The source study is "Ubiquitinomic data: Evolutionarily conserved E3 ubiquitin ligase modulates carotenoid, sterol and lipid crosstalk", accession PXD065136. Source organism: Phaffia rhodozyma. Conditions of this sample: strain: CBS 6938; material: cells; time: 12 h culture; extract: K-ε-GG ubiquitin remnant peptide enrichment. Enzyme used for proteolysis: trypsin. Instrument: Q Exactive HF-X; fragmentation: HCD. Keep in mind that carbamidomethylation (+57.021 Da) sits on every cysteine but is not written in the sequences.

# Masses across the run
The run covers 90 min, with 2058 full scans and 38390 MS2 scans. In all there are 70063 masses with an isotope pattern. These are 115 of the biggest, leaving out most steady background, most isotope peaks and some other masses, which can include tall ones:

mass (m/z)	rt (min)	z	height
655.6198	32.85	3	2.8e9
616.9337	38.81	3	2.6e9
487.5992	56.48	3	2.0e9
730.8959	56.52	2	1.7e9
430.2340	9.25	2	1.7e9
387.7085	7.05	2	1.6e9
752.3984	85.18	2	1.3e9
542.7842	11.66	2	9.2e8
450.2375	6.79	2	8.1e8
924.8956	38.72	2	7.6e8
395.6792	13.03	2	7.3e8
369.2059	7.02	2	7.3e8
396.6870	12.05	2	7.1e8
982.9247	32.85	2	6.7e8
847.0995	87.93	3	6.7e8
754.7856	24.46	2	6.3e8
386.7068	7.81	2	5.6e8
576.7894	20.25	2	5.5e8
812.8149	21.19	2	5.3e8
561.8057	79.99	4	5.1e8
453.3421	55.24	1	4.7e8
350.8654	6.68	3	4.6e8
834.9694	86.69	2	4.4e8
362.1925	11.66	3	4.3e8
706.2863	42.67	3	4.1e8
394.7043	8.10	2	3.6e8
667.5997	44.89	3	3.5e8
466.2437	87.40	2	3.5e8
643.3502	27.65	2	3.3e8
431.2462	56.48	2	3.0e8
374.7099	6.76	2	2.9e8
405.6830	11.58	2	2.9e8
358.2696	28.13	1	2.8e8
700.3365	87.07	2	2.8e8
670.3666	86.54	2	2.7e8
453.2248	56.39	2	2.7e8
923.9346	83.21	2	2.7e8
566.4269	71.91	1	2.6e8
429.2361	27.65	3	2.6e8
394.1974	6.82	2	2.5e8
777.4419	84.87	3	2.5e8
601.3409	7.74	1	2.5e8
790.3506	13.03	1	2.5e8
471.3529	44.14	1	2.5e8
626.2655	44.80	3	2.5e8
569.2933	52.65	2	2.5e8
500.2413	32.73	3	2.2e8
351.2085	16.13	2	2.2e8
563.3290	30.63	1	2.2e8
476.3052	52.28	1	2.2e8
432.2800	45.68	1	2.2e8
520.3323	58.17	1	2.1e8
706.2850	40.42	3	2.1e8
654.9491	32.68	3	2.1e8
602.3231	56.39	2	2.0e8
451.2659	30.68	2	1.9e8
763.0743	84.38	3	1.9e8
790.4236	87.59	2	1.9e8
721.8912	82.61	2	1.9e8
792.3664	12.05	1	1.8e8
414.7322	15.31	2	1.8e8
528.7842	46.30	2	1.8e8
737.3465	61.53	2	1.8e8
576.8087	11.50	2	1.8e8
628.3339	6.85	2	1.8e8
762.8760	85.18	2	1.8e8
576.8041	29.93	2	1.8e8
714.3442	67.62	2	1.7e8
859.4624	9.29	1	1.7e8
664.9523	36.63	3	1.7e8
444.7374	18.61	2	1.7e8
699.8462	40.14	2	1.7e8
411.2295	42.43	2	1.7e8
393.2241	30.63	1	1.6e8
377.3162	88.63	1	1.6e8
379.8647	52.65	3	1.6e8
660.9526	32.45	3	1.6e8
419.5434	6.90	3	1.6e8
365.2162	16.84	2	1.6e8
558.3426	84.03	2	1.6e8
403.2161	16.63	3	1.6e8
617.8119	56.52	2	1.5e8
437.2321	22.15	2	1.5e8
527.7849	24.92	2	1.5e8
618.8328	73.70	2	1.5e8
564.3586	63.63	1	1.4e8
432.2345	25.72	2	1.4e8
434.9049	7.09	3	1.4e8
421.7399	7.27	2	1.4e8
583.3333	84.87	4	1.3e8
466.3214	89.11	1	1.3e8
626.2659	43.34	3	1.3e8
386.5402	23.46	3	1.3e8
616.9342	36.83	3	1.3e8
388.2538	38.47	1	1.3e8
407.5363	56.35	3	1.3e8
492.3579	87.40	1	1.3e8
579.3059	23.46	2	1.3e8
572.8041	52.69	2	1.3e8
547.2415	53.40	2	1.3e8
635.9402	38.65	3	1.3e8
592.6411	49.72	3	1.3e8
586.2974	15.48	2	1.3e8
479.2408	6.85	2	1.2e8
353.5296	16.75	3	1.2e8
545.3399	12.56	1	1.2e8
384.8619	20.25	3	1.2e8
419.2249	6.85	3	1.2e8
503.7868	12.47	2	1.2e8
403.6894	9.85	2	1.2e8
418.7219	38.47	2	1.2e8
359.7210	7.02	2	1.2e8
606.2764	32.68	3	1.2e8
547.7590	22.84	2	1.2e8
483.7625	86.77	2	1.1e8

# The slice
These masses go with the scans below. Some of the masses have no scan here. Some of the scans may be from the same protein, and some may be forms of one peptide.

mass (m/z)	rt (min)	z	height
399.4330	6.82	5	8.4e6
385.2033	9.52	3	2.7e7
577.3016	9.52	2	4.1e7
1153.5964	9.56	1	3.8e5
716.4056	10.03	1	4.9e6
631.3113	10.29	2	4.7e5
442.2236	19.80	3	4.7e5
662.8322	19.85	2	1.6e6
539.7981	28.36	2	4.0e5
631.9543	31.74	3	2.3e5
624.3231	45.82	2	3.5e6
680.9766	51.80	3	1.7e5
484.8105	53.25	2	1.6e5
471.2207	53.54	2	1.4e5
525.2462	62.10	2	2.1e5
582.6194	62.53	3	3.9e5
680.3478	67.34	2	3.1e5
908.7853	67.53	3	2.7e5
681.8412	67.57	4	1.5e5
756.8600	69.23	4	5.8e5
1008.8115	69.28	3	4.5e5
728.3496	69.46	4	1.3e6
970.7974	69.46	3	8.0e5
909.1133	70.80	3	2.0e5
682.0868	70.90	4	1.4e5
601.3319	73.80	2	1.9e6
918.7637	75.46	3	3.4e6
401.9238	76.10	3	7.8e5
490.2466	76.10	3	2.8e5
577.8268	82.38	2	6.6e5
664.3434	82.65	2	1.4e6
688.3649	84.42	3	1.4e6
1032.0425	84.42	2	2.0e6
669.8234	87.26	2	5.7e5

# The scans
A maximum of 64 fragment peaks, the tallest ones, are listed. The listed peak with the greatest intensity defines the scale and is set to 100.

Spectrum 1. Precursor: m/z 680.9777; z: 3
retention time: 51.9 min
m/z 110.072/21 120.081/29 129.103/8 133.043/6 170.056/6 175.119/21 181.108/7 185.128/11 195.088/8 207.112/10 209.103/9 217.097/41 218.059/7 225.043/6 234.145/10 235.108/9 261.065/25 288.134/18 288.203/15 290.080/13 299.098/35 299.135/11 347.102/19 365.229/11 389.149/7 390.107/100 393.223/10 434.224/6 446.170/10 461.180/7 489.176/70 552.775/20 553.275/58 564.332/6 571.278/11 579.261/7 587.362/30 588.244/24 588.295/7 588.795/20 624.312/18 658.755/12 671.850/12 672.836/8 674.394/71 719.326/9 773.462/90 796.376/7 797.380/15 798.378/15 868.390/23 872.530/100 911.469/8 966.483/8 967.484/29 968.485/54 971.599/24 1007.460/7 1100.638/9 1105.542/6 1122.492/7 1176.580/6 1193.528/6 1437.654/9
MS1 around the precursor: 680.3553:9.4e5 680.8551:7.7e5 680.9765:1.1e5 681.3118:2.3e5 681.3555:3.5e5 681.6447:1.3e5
Peaks accounted for: 234.145 [y2] | 434.224 [y4] | 1007.460 [y8] | 1122.492 [y9] | 1193.528 [y10] | 1437.654 [y12] | 719.326 [y12^2+] | 868.390 [y16^2+] | 579.261 [y16^3+] | 235.108 [b2] | 129.103 [y1-H2O] | 209.103 [y4-NH3^2+] | 217.097 [b2-H2O] | 288.134 [b3-H2O] | 207.112 [a2] | 120.081 [F immonium]
Sequence: FSAPGGSPFADSDEK[GG]AESK
Certainty: 0.90

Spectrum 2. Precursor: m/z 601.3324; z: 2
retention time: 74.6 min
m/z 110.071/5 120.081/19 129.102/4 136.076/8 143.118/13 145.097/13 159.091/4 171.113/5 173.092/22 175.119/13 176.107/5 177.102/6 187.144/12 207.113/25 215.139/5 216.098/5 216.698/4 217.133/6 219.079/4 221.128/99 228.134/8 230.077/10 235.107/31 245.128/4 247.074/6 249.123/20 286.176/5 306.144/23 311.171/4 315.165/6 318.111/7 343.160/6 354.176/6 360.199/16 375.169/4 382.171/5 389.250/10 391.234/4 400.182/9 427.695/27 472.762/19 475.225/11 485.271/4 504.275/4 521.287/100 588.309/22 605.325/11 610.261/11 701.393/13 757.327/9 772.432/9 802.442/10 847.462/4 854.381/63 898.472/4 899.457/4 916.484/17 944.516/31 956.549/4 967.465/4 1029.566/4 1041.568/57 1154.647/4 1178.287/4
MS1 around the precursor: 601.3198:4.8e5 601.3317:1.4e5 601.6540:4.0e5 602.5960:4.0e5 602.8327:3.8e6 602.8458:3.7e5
Peaks accounted for: 175.119 [y1] | 360.199 [y4] | 475.225 [y5] | 588.309 [y6] | 701.393 [y7] | 802.442 [y8] | 916.484 [y9] | 1029.566 [y10] | 173.092 [b2] | 286.176 [b3] | 898.472 [y9-H2O] | 899.457 [y9-NH3] | 145.097 [a2]
Sequence: TALNTILDGAGR
Certainty: 0.99
Likely also present: SFIPFCTSSR, charge 2, m/z 601.29; its peaks: 235.107 [b2] | 610.261 [y5] | 757.327 [y6] | 854.381 [y7] | 967.465 [y8]

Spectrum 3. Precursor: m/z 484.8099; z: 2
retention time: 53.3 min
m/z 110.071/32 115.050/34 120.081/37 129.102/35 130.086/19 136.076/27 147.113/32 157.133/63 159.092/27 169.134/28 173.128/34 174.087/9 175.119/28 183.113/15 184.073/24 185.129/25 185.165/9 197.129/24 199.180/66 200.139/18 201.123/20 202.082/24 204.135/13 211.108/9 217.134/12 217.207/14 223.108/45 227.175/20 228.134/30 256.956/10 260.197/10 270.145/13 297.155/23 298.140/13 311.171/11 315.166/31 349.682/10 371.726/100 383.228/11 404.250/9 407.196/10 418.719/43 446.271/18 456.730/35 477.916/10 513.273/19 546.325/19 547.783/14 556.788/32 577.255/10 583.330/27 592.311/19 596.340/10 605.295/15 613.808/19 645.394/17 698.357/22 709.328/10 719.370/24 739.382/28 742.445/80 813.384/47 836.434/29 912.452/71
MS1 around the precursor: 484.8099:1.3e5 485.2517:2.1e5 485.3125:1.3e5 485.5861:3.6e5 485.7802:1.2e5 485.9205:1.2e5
Peaks accounted for: 147.113 [y1] | 260.197 [y2] | 546.325 [y5] | 645.394 [y6] | 742.445 [y7] | 371.726 [y7^2+] | 227.175 [b2] | 129.102 [y1-H2O] | 130.086 [y1-NH3] | 199.180 [a2] | 297.155 [int. VNT-H2O] | 311.171 [int. PVN] | 315.166 [int. VNT] | 596.340 [int. PVNTAL]
Sequence: ILPVNTALK
Certainty: 0.85

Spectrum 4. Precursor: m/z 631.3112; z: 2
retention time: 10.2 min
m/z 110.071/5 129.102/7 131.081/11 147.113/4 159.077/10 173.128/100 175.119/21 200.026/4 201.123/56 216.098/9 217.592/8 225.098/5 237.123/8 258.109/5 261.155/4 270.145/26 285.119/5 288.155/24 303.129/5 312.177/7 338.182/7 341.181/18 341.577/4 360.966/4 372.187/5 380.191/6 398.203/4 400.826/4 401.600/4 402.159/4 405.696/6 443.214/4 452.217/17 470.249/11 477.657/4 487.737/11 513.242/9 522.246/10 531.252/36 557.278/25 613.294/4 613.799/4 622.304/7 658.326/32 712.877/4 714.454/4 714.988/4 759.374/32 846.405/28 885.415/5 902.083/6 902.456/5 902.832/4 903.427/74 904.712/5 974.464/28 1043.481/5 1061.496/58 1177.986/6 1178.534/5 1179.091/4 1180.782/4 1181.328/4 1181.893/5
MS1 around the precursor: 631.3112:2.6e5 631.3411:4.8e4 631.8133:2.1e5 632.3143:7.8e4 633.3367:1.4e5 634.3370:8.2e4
Peaks accounted for: 175.119 [y1] | 312.177 [y2] | 470.249 [y4] | 557.278 [y5] | 658.326 [y6] | 759.374 [y7] | 380.191 [y7^2+] | 846.405 [y8] | 903.427 [y9] | 452.217 [y9^2+] | 974.464 [y10] | 487.737 [y10^2+] | 1061.496 [y11] | 531.252 [y11^2+] | 201.123 [b2] | 288.155 [b3] | 885.415 [y9-H2O] | 443.214 [y9-H2O^2+] | 1043.481 [y11-H2O] | 522.246 [y11-H2O^2+] | 270.145 [b3-H2O] | 341.181 [b4-H2O] | 398.203 [b5-H2O] | 173.128 [a2] | 622.304 [precursor-H2O^2+] | 131.081 [int. SA-CO] | 159.077 [int. SA] | 216.098 [int. SAG] | 303.129 [int. SAGS] | 110.071 [H immonium]
Sequence: SLSAGSTTSSAHR
Certainty: 0.99

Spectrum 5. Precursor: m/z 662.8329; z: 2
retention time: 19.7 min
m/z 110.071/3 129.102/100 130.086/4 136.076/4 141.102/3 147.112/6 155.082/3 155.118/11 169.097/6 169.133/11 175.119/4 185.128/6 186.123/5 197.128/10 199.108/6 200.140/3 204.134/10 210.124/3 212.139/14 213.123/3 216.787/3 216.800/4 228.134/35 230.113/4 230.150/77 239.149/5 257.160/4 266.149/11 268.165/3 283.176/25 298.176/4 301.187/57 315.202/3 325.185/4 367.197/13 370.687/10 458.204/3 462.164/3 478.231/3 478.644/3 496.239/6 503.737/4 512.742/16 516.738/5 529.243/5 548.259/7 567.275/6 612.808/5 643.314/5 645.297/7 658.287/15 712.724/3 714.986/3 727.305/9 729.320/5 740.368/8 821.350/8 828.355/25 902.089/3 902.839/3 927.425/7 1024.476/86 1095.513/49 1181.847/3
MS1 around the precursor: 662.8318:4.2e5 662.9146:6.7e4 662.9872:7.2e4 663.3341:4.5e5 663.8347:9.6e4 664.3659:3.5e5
Peaks accounted for: 147.112 [y1] | 204.134 [y2] | 367.197 [y3] | 496.239 [y4] | 567.275 [y5] | 727.305 [y6] | 828.355 [y7] | 927.425 [y8] | 1024.476 [y9] | 512.742 [y9^2+] | 1095.513 [y10] | 548.259 [y10^2+] | 230.150 [b2] | 301.187 [b3] | 129.102 [y1-H2O] | 130.086 [y1-NH3] | 186.123 [y2-H2O] | 478.231 [y4-H2O] | 503.737 [y9-H2O^2+] | 212.139 [b2-H2O] | 213.123 [b2-NH3] | 283.176 [b3-H2O] | 740.368 [b7-H2O] | 370.687 [b7-H2O^2+] | 141.102 [int. AP-CO] | 169.097 [int. AP] | 169.133 [int. PV-CO] | 197.128 [int. PV] | 200.140 [int. KA] | 268.165 [int. APV] | 298.176 [int. PVT] | 458.204 [int. PVTC] | 462.164 [int. TCAE] | 529.243 [int. PVTCA] | 658.287 [int. PVTCAE] | 136.076 [Y immonium]
Sequence: TKAPVTCAEYGK
Certainty: 0.99

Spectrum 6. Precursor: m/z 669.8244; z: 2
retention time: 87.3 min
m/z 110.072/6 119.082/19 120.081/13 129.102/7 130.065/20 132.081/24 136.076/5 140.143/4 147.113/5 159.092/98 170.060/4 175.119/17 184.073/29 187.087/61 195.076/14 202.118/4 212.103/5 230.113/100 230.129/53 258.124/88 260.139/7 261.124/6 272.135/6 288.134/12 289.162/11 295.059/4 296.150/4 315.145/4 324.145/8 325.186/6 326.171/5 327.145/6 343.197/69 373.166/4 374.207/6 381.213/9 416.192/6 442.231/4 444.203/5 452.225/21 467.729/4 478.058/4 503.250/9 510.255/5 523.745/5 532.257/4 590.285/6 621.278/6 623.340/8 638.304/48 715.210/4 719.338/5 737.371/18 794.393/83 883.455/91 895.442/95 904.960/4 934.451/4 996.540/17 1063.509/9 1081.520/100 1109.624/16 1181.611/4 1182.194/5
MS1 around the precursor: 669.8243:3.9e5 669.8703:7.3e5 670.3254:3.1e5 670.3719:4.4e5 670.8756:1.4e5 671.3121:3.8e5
Peaks accounted for: 175.119 [y1] | 289.162 [y2] | 452.225 [y3] | 638.304 [y4] | 737.371 [y5] | 794.393 [y6] | 895.442 [y7] | 1081.520 [y8] | 258.124 [b2] | 444.203 [b3] | 272.135 [y2-NH3] | 621.278 [y4-NH3] | 1063.509 [y8-H2O] | 532.257 [y8-H2O^2+] | 230.129 [a2] | 260.139 [int. WT-CO] | 288.134 [int. WT] | 373.166 [int. WW] | 136.076 [Y immonium] | 159.092 [W immonium]
Sequence: AWWTGVWYNR
Certainty: 0.99
Likely also present: TQLIPYLESFK, charge 2, m/z 669.87; its peaks: 147.113 [y1] | 230.113 [b2] | 343.197 [b3] | 381.213 [y3] | 510.255 [y4] | 623.340 [y5] | 883.455 [y7] | 996.540 [y8] | 1109.624 [y9]

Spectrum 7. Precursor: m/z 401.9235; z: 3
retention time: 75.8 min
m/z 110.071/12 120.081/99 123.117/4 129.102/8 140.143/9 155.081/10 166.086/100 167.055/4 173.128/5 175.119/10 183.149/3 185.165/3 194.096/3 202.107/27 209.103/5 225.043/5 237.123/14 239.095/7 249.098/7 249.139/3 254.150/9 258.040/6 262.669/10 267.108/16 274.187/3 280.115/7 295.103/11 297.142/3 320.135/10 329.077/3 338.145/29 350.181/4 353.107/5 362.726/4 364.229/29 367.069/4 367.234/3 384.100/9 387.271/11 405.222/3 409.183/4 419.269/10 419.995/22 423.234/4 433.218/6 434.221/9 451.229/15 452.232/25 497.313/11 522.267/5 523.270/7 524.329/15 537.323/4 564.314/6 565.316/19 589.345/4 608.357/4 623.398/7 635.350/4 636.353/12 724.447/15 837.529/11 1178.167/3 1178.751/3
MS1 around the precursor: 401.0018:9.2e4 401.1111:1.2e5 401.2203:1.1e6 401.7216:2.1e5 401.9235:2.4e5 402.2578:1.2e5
Peaks accounted for: 175.119 [y1] | 274.187 [y2] | 387.271 [y3] | 524.329 [y4] | 262.669 [y4^2+] | 623.398 [y5] | 724.447 [y6] | 362.726 [y6^2+] | 837.529 [y7] | 419.269 [y7^2+] | 497.313 [y9^2+] | 364.229 [y10^3+] | 367.234 [b4] | 537.323 [y10-NH3^2+] | 183.149 [a2] | 110.071 [H immonium]
Sequence: LPGVLTVHLVR
Certainty: 0.99

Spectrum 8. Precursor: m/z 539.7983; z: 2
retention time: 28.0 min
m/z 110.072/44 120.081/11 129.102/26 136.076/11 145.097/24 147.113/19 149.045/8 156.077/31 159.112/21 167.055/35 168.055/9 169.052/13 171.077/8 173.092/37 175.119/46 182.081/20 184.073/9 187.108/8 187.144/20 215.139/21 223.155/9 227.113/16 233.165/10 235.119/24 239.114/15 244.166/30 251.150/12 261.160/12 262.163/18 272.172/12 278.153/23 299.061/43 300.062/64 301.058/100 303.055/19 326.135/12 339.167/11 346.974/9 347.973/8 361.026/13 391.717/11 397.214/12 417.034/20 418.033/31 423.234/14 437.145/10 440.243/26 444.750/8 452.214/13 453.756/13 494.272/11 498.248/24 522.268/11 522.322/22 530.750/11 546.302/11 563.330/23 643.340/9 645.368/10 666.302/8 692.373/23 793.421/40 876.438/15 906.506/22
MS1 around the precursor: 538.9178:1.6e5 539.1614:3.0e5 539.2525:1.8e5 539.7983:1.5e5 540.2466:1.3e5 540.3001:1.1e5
Peaks accounted for: 175.119 [y1] | 272.172 [y2] | 563.330 [y4] | 692.373 [y5] | 793.421 [y6] | 397.214 [y6^2+] | 906.506 [y7] | 453.756 [y7^2+] | 173.092 [b2] | 546.302 [y4-NH3] | 444.750 [y7-H2O^2+] | 145.097 [a2] | 136.076 [Y immonium]
Sequence: TALTEYKPR
Certainty: 0.99

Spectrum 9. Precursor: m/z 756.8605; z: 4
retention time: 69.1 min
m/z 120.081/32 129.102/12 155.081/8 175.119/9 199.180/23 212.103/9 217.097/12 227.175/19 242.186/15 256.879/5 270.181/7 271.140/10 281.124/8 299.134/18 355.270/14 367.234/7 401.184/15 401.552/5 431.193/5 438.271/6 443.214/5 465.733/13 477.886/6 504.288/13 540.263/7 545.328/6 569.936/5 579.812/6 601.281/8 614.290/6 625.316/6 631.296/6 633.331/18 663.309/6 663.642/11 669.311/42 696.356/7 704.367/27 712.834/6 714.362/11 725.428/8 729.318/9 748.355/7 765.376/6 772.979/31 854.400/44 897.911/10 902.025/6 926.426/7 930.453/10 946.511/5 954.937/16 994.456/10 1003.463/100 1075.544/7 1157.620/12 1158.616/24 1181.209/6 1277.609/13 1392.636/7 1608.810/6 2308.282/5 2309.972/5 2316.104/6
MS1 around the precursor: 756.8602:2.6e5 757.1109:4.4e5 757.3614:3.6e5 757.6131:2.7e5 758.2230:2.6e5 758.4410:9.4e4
Peaks accounted for: 175.119 [y1] | 504.288 [y3] | 633.331 [y4] | 704.367 [y5] | 946.511 [y6] | 1075.544 [y7] | 1277.609 [y9] | 1392.636 [y10] | 854.400 [y13^2+] | 569.936 [y13^3+] | 897.911 [y14^2+] | 926.426 [y15^2+] | 954.937 [y16^2+] | 1003.463 [y17^2+] | 669.311 [y17^3+] | 227.175 [b2] | 714.362 [b7] | 994.456 [y17-H2O^2+] | 625.316 [b6-H2O] | 696.356 [b7-H2O] | 930.453 [b9-H2O] | 199.180 [a2] | 155.081 [int. PG] | 212.103 [int. PGG] | 299.134 [int. PGGS] | 431.193 [int. PFAD] | 443.214 [int. LAEE] | 120.081 [F immonium]
Sequence: ILAEESAFSAPGGSPFADSDEK[GG]AESK[GG]R
Certainty: 0.90

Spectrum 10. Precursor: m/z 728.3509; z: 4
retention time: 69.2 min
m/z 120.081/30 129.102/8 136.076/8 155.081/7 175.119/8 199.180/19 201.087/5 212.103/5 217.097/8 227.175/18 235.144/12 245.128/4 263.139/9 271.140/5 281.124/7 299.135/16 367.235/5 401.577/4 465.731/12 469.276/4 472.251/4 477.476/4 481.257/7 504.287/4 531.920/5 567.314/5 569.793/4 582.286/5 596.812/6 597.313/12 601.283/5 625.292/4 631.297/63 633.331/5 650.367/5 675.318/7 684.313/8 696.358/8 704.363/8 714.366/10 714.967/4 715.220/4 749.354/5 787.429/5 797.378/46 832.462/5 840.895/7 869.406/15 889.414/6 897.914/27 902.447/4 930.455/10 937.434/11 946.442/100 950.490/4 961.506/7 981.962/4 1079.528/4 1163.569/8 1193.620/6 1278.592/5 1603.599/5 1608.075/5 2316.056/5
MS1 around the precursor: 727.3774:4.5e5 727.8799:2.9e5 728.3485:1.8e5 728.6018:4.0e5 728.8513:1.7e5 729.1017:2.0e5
Relative to scan 9, the neutral mass is about 114.04 Da lighter. The peaks in common include scan 9's b2, b7, y1, y3, y4 and y5. Moved by the same mass, divided by the ion's charge: scan 9's y6 to 832.462, y7 to 961.506, y9 to 1163.569, y10 to 1278.592, y13^2+ to 797.378.
Peaks accounted for: 175.119 [y1] | 504.287 [y3] | 633.331 [y4] | 704.363 [y5] | 832.462 [y6] | 961.506 [y7] | 481.257 [y7^2+] | 1163.569 [y9] | 582.286 [y9^2+] | 1278.592 [y10] | 675.318 [y11^2+] | 797.378 [y13^2+] | 531.920 [y13^3+] | 840.895 [y14^2+] | 869.406 [y15^2+] | 897.914 [y16^2+] | 946.442 [y17^2+] | 631.297 [y17^3+] | 981.962 [y18^2+] | 227.175 [b2] | 714.366 [b7] | 472.251 [y7-H2O^2+] | 937.434 [y17-H2O^2+] | 696.358 [b7-H2O] | 930.455 [b9-H2O] | 199.180 [a2] | 155.081 [int. PG] | 201.087 [int. AE] | 212.103 [int. PGG] | 245.128 [int. PF] | 299.135 [int. PGGS] | 120.081 [F immonium]
Sequence: ILAEESAFSAPGGSPFADSDEKAESK[GG]R
Certainty: 0.99

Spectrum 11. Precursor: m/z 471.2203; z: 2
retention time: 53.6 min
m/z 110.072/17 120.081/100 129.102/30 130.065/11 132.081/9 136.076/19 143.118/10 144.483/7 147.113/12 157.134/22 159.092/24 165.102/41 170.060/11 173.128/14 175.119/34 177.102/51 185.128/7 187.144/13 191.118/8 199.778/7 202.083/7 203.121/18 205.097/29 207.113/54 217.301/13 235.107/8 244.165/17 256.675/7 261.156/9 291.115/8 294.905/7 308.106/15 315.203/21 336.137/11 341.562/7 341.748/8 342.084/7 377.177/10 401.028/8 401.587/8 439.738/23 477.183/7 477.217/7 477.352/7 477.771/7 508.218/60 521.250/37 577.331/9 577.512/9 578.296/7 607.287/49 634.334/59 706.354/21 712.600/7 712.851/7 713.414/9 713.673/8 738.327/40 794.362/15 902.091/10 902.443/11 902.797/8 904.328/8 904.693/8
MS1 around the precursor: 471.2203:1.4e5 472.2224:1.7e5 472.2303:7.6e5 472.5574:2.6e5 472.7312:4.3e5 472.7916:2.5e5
Peaks accounted for: 175.119 [y1] | 521.250 [y4] | 634.334 [y5] | 794.362 [y6] | 308.106 [b2] | 508.218 [b4] | 120.081 [F immonium]
Sequence: FCISMQR
Certainty: 0.98
Likely also present: GFMVMSDR, charge 2, m/z 471.71; its peaks: 205.097 [b2] | 336.137 [b3] | 377.177 [y3] | 607.287 [y5] | 738.327 [y6]

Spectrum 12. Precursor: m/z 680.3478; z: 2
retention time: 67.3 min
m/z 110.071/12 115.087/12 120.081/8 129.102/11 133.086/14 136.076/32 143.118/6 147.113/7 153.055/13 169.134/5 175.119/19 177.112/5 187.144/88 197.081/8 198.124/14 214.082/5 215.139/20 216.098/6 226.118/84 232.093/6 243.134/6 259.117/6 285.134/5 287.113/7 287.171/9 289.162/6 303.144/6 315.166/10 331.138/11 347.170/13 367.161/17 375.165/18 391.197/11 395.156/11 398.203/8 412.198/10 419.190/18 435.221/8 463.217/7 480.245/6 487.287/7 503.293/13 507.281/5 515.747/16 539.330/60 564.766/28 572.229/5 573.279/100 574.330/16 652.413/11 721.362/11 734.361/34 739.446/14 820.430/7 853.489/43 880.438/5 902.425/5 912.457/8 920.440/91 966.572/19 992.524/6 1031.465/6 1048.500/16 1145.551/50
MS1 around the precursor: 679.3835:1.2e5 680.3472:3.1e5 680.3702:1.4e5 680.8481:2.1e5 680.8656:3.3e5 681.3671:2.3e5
Peaks accounted for: 175.119 [y1] | 289.162 [y2] | 503.293 [y4] | 574.330 [y5] | 734.361 [y6] | 920.440 [y7] | 1048.500 [y8] | 1145.551 [y9] | 573.279 [y9^2+] | 215.139 [b2] | 902.425 [y7-H2O] | 1031.465 [y8-NH3] | 515.747 [y8-H2O^2+] | 564.766 [y9-NH3^2+] | 187.144 [a2] | 198.124 [int. PQ-CO] | 226.118 [int. PQ] | 412.198 [int. PQW] | 572.229 [int. PQWC]
Sequence: TIPQWCATINR
Certainty: 0.99

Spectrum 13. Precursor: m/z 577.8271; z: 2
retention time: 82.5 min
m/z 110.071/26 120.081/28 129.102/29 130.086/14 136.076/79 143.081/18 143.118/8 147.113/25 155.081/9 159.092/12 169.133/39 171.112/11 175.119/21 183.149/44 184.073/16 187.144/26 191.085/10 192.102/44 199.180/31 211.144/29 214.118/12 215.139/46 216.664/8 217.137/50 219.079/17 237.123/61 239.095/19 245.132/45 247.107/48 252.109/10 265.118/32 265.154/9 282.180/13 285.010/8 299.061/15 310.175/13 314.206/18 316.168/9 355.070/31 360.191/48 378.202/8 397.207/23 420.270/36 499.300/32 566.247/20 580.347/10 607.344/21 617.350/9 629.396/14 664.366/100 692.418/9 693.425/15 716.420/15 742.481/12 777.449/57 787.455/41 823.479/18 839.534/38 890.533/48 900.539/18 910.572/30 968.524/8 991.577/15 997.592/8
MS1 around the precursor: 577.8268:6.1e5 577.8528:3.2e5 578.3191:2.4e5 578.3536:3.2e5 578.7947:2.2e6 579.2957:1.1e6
Peaks accounted for: 147.113 [y1] | 310.175 [y2] | 397.207 [y3] | 607.344 [y5] | 664.366 [y6] | 777.449 [y7] | 890.533 [y8] | 991.577 [y9] | 265.118 [b2] | 378.202 [b3] | 129.102 [y1-H2O] | 130.086 [y1-NH3] | 247.107 [b2-H2O] | 360.191 [b3-H2O] | 237.123 [a2] | 136.076 [Y immonium]
Sequence: YTLIGPLSYK
Certainty: 0.99

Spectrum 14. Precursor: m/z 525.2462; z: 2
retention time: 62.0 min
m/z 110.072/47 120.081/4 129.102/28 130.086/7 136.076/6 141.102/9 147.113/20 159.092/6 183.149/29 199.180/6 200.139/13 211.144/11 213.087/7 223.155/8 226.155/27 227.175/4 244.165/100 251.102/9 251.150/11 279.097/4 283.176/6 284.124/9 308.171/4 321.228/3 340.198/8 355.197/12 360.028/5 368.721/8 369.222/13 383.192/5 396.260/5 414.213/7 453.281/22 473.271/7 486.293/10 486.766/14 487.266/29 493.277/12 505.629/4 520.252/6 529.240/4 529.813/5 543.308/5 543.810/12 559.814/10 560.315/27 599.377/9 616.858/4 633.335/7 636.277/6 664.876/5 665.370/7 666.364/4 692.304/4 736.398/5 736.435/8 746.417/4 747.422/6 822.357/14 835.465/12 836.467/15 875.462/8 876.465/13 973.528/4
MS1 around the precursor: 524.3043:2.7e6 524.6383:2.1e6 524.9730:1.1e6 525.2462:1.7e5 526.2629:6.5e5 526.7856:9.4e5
Peaks accounted for: 636.277 [y5] | 822.357 [y6] | 414.213 [b3] | 200.139 [a2] | 159.092 [W immonium]
Sequence: NLWNSMER
Certainty: 0.25

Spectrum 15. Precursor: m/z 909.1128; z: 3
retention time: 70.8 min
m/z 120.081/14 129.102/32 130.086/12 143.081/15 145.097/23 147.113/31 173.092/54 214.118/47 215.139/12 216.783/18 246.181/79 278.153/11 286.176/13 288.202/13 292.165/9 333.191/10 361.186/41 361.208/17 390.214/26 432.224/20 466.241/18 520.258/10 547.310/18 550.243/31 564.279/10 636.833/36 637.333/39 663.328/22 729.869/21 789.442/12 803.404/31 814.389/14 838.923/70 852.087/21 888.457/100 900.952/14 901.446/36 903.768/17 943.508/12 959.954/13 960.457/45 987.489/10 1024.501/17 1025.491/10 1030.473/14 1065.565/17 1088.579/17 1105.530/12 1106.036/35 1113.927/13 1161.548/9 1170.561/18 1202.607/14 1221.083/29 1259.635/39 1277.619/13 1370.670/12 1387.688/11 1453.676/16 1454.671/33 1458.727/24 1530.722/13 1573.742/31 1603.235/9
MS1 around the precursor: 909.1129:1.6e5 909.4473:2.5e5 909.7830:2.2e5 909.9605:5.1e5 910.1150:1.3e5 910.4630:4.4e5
Peaks accounted for: 147.113 [y1] | 278.153 [y2] | 564.279 [y5] | 1453.676 [y15] | 959.954 [y19^2+] | 1105.530 [y21^2+] | 173.092 [b2] | 286.176 [b3] | 636.833 [b11^2+] | 129.102 [y1-H2O] | 130.086 [y1-NH3] | 1161.548 [y22-NH3^2+] | 145.097 [a2] | 120.081 [F immonium] | 637.333 [b11^2+ M+1]
Sequence: TALTEYKPRPN[Deamidated]GAFGTGDNGLTNAMK
Certainty: 0.85

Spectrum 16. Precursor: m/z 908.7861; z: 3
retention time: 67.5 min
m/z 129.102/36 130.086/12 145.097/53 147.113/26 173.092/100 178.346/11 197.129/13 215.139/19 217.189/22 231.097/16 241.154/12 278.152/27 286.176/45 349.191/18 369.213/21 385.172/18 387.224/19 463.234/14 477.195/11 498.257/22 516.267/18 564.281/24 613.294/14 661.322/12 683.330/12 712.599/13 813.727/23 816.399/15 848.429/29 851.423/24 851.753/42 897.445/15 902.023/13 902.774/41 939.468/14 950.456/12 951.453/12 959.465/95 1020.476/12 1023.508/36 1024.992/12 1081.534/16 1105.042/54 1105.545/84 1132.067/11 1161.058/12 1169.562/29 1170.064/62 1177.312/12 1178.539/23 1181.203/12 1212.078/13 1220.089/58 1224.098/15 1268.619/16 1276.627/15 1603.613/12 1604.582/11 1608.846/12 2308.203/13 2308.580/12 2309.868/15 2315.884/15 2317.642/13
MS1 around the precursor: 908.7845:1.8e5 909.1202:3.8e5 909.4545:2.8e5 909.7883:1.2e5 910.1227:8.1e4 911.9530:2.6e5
Relative to scan 15, the neutral mass is about 0.98 Da lighter. Shared peaks include scan 15's b2, b3, y1, y2 and y5. Moved by the same mass, divided by the ion's charge: scan 15's y19^2+ to 959.465, y21^2+ to 1105.042.
Peaks accounted for: 147.113 [y1] | 278.152 [y2] | 349.191 [y3] | 463.234 [y4] | 564.281 [y5] | 848.429 [y8] | 1020.476 [y10] | 1178.539 [y12] | 959.465 [y19^2+] | 1023.508 [y20^2+] | 1105.042 [y21^2+] | 1169.562 [y22^2+] | 1220.089 [y23^2+] | 813.727 [y23^3+] | 1276.627 [y24^2+] | 851.423 [y24^3+] | 173.092 [b2] | 286.176 [b3] | 387.224 [b4] | 516.267 [b5] | 1224.098 [b24^2+] | 129.102 [y1-H2O] | 130.086 [y1-NH3] | 950.456 [y19-H2O^2+] | 1161.058 [y22-NH3^2+] | 369.213 [b4-H2O] | 498.257 [b5-H2O] | 661.322 [b6-H2O] | 145.097 [a2] | 902.774 [precursor-H2O^3+] | 197.129 [int. LT-H2O] | 215.139 [int. LT] | 231.097 [int. TE] | 851.753 [y24^3+ M+1] | 1105.545 [y21^2+ M+1] | 1170.064 [y22^2+ M+1]
Sequence: TALTEYKPRPNGAFGTGDNGLTNAMK
Certainty: 0.99

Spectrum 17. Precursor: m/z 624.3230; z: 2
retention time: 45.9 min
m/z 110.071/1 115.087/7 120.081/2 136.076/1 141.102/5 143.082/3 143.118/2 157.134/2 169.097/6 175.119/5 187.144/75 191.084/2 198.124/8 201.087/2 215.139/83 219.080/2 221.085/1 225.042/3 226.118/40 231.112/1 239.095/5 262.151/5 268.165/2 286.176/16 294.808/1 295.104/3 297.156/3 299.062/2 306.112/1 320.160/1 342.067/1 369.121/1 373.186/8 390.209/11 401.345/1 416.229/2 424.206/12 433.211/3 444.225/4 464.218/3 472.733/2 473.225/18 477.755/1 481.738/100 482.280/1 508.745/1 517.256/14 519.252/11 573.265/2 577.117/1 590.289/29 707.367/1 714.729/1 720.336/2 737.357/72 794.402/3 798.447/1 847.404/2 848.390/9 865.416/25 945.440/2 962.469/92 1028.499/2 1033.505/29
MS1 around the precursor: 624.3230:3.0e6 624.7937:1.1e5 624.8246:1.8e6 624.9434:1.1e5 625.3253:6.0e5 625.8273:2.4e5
Peaks accounted for: 175.119 [y1] | 262.151 [y2] | 390.209 [y3] | 519.252 [y4] | 590.289 [y5] | 737.357 [y6] | 865.416 [y7] | 433.211 [y7^2+] | 962.469 [y8] | 481.738 [y8^2+] | 1033.505 [y9] | 517.256 [y9^2+] | 215.139 [b2] | 286.176 [b3] | 373.186 [y3-NH3] | 573.265 [y5-NH3] | 720.336 [y6-NH3] | 847.404 [y7-H2O] | 848.390 [y7-NH3] | 424.206 [y7-H2O^2+] | 945.440 [y8-NH3] | 472.733 [y8-H2O^2+] | 473.225 [y8-NH3^2+] | 508.745 [y9-NH3^2+] | 268.165 [b3-H2O] | 187.144 [a2] | 141.102 [int. AP-CO] | 169.097 [int. AP] | 198.124 [int. PQ-CO] | 201.087 [int. AE] | 226.118 [int. PQ] | 297.156 [int. APQ] | 444.225 [int. APQF] | 120.081 [F immonium]
Sequence: TLAPQFAEQSR
Certainty: 0.99

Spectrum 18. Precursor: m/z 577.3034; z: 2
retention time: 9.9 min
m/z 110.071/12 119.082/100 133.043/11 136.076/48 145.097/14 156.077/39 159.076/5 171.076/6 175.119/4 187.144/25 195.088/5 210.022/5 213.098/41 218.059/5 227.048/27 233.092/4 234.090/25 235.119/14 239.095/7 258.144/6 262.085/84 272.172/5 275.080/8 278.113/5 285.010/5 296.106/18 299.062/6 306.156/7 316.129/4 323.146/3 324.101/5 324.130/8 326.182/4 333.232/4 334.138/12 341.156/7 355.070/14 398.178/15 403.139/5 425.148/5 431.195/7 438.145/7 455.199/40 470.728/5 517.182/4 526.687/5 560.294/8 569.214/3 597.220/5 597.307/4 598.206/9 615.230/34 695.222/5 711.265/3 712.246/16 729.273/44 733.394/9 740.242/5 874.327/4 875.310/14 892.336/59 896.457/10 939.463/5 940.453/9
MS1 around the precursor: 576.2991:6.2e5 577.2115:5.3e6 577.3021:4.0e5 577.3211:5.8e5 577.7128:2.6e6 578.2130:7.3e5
Peaks accounted for: 175.119 [y1] | 733.394 [y5] | 896.457 [y6] | 159.076 [b2] | 258.144 [b3] | 136.076 [Y immonium]
Sequence: SAVYTQK[GG]SR
Certainty: 0.90

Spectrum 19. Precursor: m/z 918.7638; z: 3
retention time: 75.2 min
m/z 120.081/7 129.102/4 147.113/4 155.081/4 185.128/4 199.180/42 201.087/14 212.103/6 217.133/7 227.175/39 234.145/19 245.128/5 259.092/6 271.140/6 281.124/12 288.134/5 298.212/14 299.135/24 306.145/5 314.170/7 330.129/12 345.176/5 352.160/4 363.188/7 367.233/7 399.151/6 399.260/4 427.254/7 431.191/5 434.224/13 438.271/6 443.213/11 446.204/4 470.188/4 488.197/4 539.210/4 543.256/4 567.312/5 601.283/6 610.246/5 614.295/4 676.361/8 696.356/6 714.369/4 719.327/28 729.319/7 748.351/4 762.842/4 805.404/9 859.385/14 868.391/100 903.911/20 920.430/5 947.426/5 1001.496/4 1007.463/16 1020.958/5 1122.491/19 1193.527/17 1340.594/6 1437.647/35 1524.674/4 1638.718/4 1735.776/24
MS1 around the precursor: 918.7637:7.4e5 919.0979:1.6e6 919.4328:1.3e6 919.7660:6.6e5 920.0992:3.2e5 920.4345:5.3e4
Compared with scan 10, the neutral mass is about 156.10 Da lighter. Recurring here: that scan's b2 and b7. Moved by the same mass, divided by the ion's charge: scan 10's y6 to 676.361 (y5 here), y7 to 805.404 (y6 here), y9 to 1007.463 (y8 here), y10 to 1122.491 (y9 here), y13^2+ to 719.327 (y12^2+ here).
Peaks accounted for: 147.113 [y1] | 234.145 [y2] | 363.188 [y3] | 434.224 [y4] | 676.361 [y5] | 805.404 [y6] | 920.430 [y7] | 1007.463 [y8] | 1122.491 [y9] | 1193.527 [y10] | 1340.594 [y11] | 1437.647 [y12] | 719.327 [y12^2+] | 1524.674 [y13] | 762.842 [y13^2+] | 1638.718 [y15] | 1735.776 [y16] | 868.391 [y16^2+] | 903.911 [y17^2+] | 947.426 [y18^2+] | 1020.958 [y19^2+] | 227.175 [b2] | 298.212 [b3] | 427.254 [b4] | 714.369 [b7] | 129.102 [y1-H2O] | 345.176 [y3-H2O] | 859.385 [y16-H2O^2+] | 696.356 [b7-H2O] | 1001.496 [b10-H2O] | 199.180 [a2] | 399.260 [a4] | 155.081 [int. PG] | 185.128 [int. LA] | 201.087 [int. AE] | 212.103 [int. PGG] | 217.133 [int. PF-CO] | 245.128 [int. PF] | 259.092 [int. EE] | 288.134 [int. SAF-H2O] | 299.135 [int. PGGS] | 306.145 [int. SAF] | 314.170 [int. LAE] | 330.129 [int. AEE] | 431.191 [int. PFAD] | 443.213 [int. LAEE] | 543.256 [int. PGGSPF] | 120.081 [F immonium]
Sequence: ILAEESAFSAPGGSPFADSDEK[GG]AESK
Certainty: 0.99

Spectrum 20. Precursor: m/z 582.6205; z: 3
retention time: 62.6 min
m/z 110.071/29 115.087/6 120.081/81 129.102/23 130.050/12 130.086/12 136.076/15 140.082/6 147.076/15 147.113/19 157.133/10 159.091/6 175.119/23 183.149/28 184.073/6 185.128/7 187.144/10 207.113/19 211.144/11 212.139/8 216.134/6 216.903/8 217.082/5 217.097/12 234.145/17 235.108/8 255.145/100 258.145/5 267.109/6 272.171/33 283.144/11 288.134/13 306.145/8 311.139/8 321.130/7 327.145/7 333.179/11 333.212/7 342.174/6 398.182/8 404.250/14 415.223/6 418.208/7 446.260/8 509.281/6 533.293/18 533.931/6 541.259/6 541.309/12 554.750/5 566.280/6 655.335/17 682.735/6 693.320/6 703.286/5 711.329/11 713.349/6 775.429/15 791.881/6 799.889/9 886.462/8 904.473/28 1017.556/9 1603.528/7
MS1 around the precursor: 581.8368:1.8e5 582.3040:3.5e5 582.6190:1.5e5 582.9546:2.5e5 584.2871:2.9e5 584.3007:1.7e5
Peaks accounted for: 147.113 [y1] | 234.145 [y2] | 333.212 [y3] | 404.250 [y4] | 541.309 [y5] | 655.335 [y11^2+] | 799.889 [y14^2+] | 235.108 [b2] | 306.145 [b3] | 703.286 [b6] | 129.102 [y1-H2O] | 130.086 [y1-NH3] | 216.134 [y2-H2O] | 217.097 [b2-H2O] | 288.134 [b3-H2O] | 207.113 [a2] | 258.145 [int. AVS] | 110.071 [H immonium] | 120.081 [F immonium]
Sequence: FSAMHEFQNLHAVSK
Certainty: 0.99

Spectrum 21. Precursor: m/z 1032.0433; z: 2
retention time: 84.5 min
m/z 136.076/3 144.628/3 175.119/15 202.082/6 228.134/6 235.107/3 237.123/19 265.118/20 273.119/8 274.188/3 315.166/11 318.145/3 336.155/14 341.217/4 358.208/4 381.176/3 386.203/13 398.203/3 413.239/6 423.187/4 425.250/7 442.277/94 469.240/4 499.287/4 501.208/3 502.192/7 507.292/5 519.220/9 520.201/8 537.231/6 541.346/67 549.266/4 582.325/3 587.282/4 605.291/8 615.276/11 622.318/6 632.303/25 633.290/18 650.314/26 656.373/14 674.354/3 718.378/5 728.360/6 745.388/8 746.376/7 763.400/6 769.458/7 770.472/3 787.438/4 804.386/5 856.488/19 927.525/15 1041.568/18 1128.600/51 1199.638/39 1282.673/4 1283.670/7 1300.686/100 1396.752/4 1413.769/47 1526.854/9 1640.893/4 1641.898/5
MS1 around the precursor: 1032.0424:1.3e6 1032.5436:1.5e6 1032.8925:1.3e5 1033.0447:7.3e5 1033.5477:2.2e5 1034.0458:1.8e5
Peaks accounted for: 175.119 [y1] | 274.188 [y2] | 442.277 [y4] | 541.346 [y5] | 656.373 [y6] | 769.458 [y7] | 856.488 [y8] | 927.525 [y9] | 1041.568 [y10] | 1128.600 [y11] | 1199.638 [y12] | 1300.686 [y13] | 1413.769 [y14] | 1526.854 [y15] | 1640.893 [y16] | 265.118 [b2] | 336.155 [b3] | 423.187 [b4] | 537.231 [b5] | 650.314 [b6] | 763.400 [b7] | 425.250 [y4-NH3] | 1282.673 [y13-H2O] | 1283.670 [y13-NH3] | 1396.752 [y14-NH3] | 318.145 [b3-H2O] | 519.220 [b5-H2O] | 520.201 [b5-NH3] | 632.303 [b6-H2O] | 633.290 [b6-NH3] | 745.388 [b7-H2O] | 746.376 [b7-NH3] | 237.123 [a2] | 622.318 [a6] | 202.082 [int. SN] | 228.134 [int. NL] | 235.107 [int. YA] | 273.119 [int. ASN] | 315.166 [int. SNL] | 341.217 [int. NLI] | 386.203 [int. ASNL] | 136.076 [Y immonium] | 1641.898 [y16 M+1]
Sequence: TYASNLITASNASLDVPAVR
Certainty: 0.99

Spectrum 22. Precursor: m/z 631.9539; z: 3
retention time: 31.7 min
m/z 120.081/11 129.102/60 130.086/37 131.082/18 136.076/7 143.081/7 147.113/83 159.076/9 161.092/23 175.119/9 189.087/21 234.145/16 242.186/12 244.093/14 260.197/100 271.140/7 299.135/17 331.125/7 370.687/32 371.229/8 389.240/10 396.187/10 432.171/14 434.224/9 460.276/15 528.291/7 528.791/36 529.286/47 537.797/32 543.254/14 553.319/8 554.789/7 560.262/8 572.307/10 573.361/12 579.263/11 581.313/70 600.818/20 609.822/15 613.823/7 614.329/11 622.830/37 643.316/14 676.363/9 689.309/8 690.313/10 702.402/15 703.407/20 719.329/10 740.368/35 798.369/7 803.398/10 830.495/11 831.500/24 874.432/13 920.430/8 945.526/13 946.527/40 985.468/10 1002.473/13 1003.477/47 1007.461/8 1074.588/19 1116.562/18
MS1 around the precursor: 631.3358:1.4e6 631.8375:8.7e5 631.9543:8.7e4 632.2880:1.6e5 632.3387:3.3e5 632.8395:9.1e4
Relative to scan 1, this peptide measures about 147.07 Da lighter. Recurring here: that scan's y2, y4, y8, y12^2+ and y16^3+.
Peaks accounted for: 147.113 [y1] | 234.145 [y2] | 434.224 [y4] | 676.363 [y5] | 920.430 [y7] | 1007.461 [y8] | 719.329 [y12^2+] | 579.263 [y16^3+] | 159.076 [b2] | 129.102 [y1-H2O] | 130.086 [y1-NH3] | 131.082 [a2] | 120.081 [F immonium]
Sequence: SAPGGSPFADSDEK[GG]AESK
Certainty: 0.90

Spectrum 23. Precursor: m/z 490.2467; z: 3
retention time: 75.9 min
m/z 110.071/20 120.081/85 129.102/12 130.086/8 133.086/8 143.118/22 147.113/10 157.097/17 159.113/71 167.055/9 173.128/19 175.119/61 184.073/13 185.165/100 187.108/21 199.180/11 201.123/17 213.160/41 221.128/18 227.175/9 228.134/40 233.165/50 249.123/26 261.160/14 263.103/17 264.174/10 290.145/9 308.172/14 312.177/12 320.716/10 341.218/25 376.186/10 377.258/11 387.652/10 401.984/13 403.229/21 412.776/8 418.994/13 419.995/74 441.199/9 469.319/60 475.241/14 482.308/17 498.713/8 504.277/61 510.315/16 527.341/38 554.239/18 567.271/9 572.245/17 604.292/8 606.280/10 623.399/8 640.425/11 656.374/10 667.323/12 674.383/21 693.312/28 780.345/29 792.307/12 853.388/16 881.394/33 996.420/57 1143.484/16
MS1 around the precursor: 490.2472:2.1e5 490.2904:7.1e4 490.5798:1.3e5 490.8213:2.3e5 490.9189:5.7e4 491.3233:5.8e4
Peaks accounted for: 175.119 [y1] | 312.177 [y2] | 475.241 [y3] | 606.280 [y4] | 693.312 [y5] | 780.345 [y6] | 881.394 [y7] | 441.199 [y7^2+] | 996.420 [y8] | 498.713 [y8^2+] | 1143.484 [y9] | 572.245 [y9^2+] | 213.160 [b2] | 185.165 [a2] | 376.186 [int. LFD] | 110.071 [H immonium] | 120.081 [F immonium]
Sequence: VILFDTSSMYHR
Certainty: 0.99

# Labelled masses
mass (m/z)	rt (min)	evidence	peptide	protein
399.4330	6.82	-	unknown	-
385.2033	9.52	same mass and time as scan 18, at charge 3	SAVYTQK[GG]SR	Ubiquitin carboxyl-terminal hydrolase (A0A0F7SXA1)
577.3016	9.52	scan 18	SAVYTQK[GG]SR	Ubiquitin carboxyl-terminal hydrolase (A0A0F7SXA1)
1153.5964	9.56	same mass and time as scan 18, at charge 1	SAVYTQK[GG]SR	Ubiquitin carboxyl-terminal hydrolase (A0A0F7SXA1)
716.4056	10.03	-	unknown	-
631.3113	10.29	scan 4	SLSAGSTTSSAHR	Centromere/kinetochore protein zw10 involved in mitotic chromosome segregation (A0A0F7SRU1)
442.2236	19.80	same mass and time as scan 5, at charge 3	TKAPVTCAEYGK	Glycogen [starch] synthase (A0A0F7SSE9)
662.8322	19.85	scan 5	TKAPVTCAEYGK	Glycogen [starch] synthase (A0A0F7SSE9)
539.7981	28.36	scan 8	TALTEYKPR	Ubiquitin carboxyl-terminal hydrolase (A0A0F7SXA1)
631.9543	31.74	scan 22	SAPGGSPFADSDEK[GG]AESK	1,3-beta-glucan synthase (A0A0F7SXV9)
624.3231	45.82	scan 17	TLAPQFAEQSR	Ubiquitin carboxyl-terminal hydrolase (A0A0F7SXA1)
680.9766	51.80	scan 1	FSAPGGSPFADSDEK[GG]AESK	1,3-beta-glucan synthase (A0A0F7SXV9)
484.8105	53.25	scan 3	ILPVNTALK	Ubiquitin carboxyl-terminal hydrolase (A0A0F7SXA1)
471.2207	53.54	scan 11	FCISMQR	1,3-beta-glucan synthase (A0A0F7SXV9)
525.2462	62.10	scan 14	NLWNSMER (only a guess)	Ubiquitin carboxyl-terminal hydrolase (A0A0F7SXA1), if the peptide is right
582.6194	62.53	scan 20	FSAMHEFQNLHAVSK	Glycogen [starch] synthase (A0A0F7SSE9)
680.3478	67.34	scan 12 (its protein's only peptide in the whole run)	TIPQWCATINR	Initiator tRNA phosphoribosyl-transferase (A0A0F7SUK7) (rests on one peptide)
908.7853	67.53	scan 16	TALTEYKPRPNGAFGTGDNGLTNAMK	Ubiquitin carboxyl-terminal hydrolase (A0A0F7SXA1)
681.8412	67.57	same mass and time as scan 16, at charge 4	TALTEYKPRPNGAFGTGDNGLTNAMK	Ubiquitin carboxyl-terminal hydrolase (A0A0F7SXA1)
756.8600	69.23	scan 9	ILAEESAFSAPGGSPFADSDEK[GG]AESK[GG]R	1,3-beta-glucan synthase (A0A0F7SXV9)
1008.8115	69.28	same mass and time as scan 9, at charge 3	ILAEESAFSAPGGSPFADSDEK[GG]AESK[GG]R	1,3-beta-glucan synthase (A0A0F7SXV9)
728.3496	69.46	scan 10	ILAEESAFSAPGGSPFADSDEKAESK[GG]R	1,3-beta-glucan synthase (A0A0F7SXV9)
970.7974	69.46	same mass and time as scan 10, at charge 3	ILAEESAFSAPGGSPFADSDEKAESK[GG]R	1,3-beta-glucan synthase (A0A0F7SXV9)
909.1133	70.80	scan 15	TALTEYKPRPN[Deamidated]GAFGTGDNGLTNAMK	Ubiquitin carboxyl-terminal hydrolase (A0A0F7SXA1)
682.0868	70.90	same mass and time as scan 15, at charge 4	TALTEYKPRPN[Deamidated]GAFGTGDNGLTNAMK	Ubiquitin carboxyl-terminal hydrolase (A0A0F7SXA1)
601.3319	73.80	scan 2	TALNTILDGAGR	Centromere/kinetochore protein zw10 involved in mitotic chromosome segregation (A0A0F7SRU1)
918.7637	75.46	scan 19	ILAEESAFSAPGGSPFADSDEK[GG]AESK	1,3-beta-glucan synthase (A0A0F7SXV9)
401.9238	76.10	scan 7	LPGVLTVHLVR	Ubiquitin carboxyl-terminal hydrolase (A0A0F7SXA1)
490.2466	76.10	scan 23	VILFDTSSMYHR	Glycogen [starch] synthase (A0A0F7SSE9)
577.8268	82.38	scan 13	YTLIGPLSYK	Glycogen [starch] synthase (A0A0F7SSE9)
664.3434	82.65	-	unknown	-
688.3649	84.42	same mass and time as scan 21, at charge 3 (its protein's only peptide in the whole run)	TYASNLITASNASLDVPAVR	Ribosomal RNA-processing protein 42 (A0A0F7SUL4) (rests on one peptide)
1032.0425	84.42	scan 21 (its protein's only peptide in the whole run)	TYASNLITASNASLDVPAVR	Ribosomal RNA-processing protein 42 (A0A0F7SUL4) (rests on one peptide)
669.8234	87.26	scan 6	AWWTGVWYNR	1,3-beta-glucan synthase (A0A0F7SXV9)

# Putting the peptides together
- Scans 1, 6, 9, 10, 11, 19 and 22: 6 peptides of 1,3-beta-glucan synthase (A0A0F7SXV9, Phaffia rhodozyma). These scans cover residues 810-836, 919-925 and 1619-1628 of its 1747 residues.
- Scans 2 and 4: 2 peptides of Centromere/kinetochore protein zw10 involved in mitotic chromosome segregation (A0A0F7SRU1, Phaffia rhodozyma). These scans cover residues 660-672 and 890-901 of its 1072 residues.
- Scans 3, 7, 8, 15, 16, 17 and 18: 6 peptides of Ubiquitin carboxyl-terminal hydrolase (A0A0F7SXA1, Phaffia rhodozyma). These scans cover residues 555-580, 604-614, 713-721, 725-735 and 772-780 of its 964 residues. Scan 14 may belong here too.
- Scans 5, 13, 20 and 23: 4 peptides of Glycogen [starch] synthase (A0A0F7SSE9, Phaffia rhodozyma). These scans cover residues 35-46, 48-57, 101-112 and 273-287 of its 733 residues.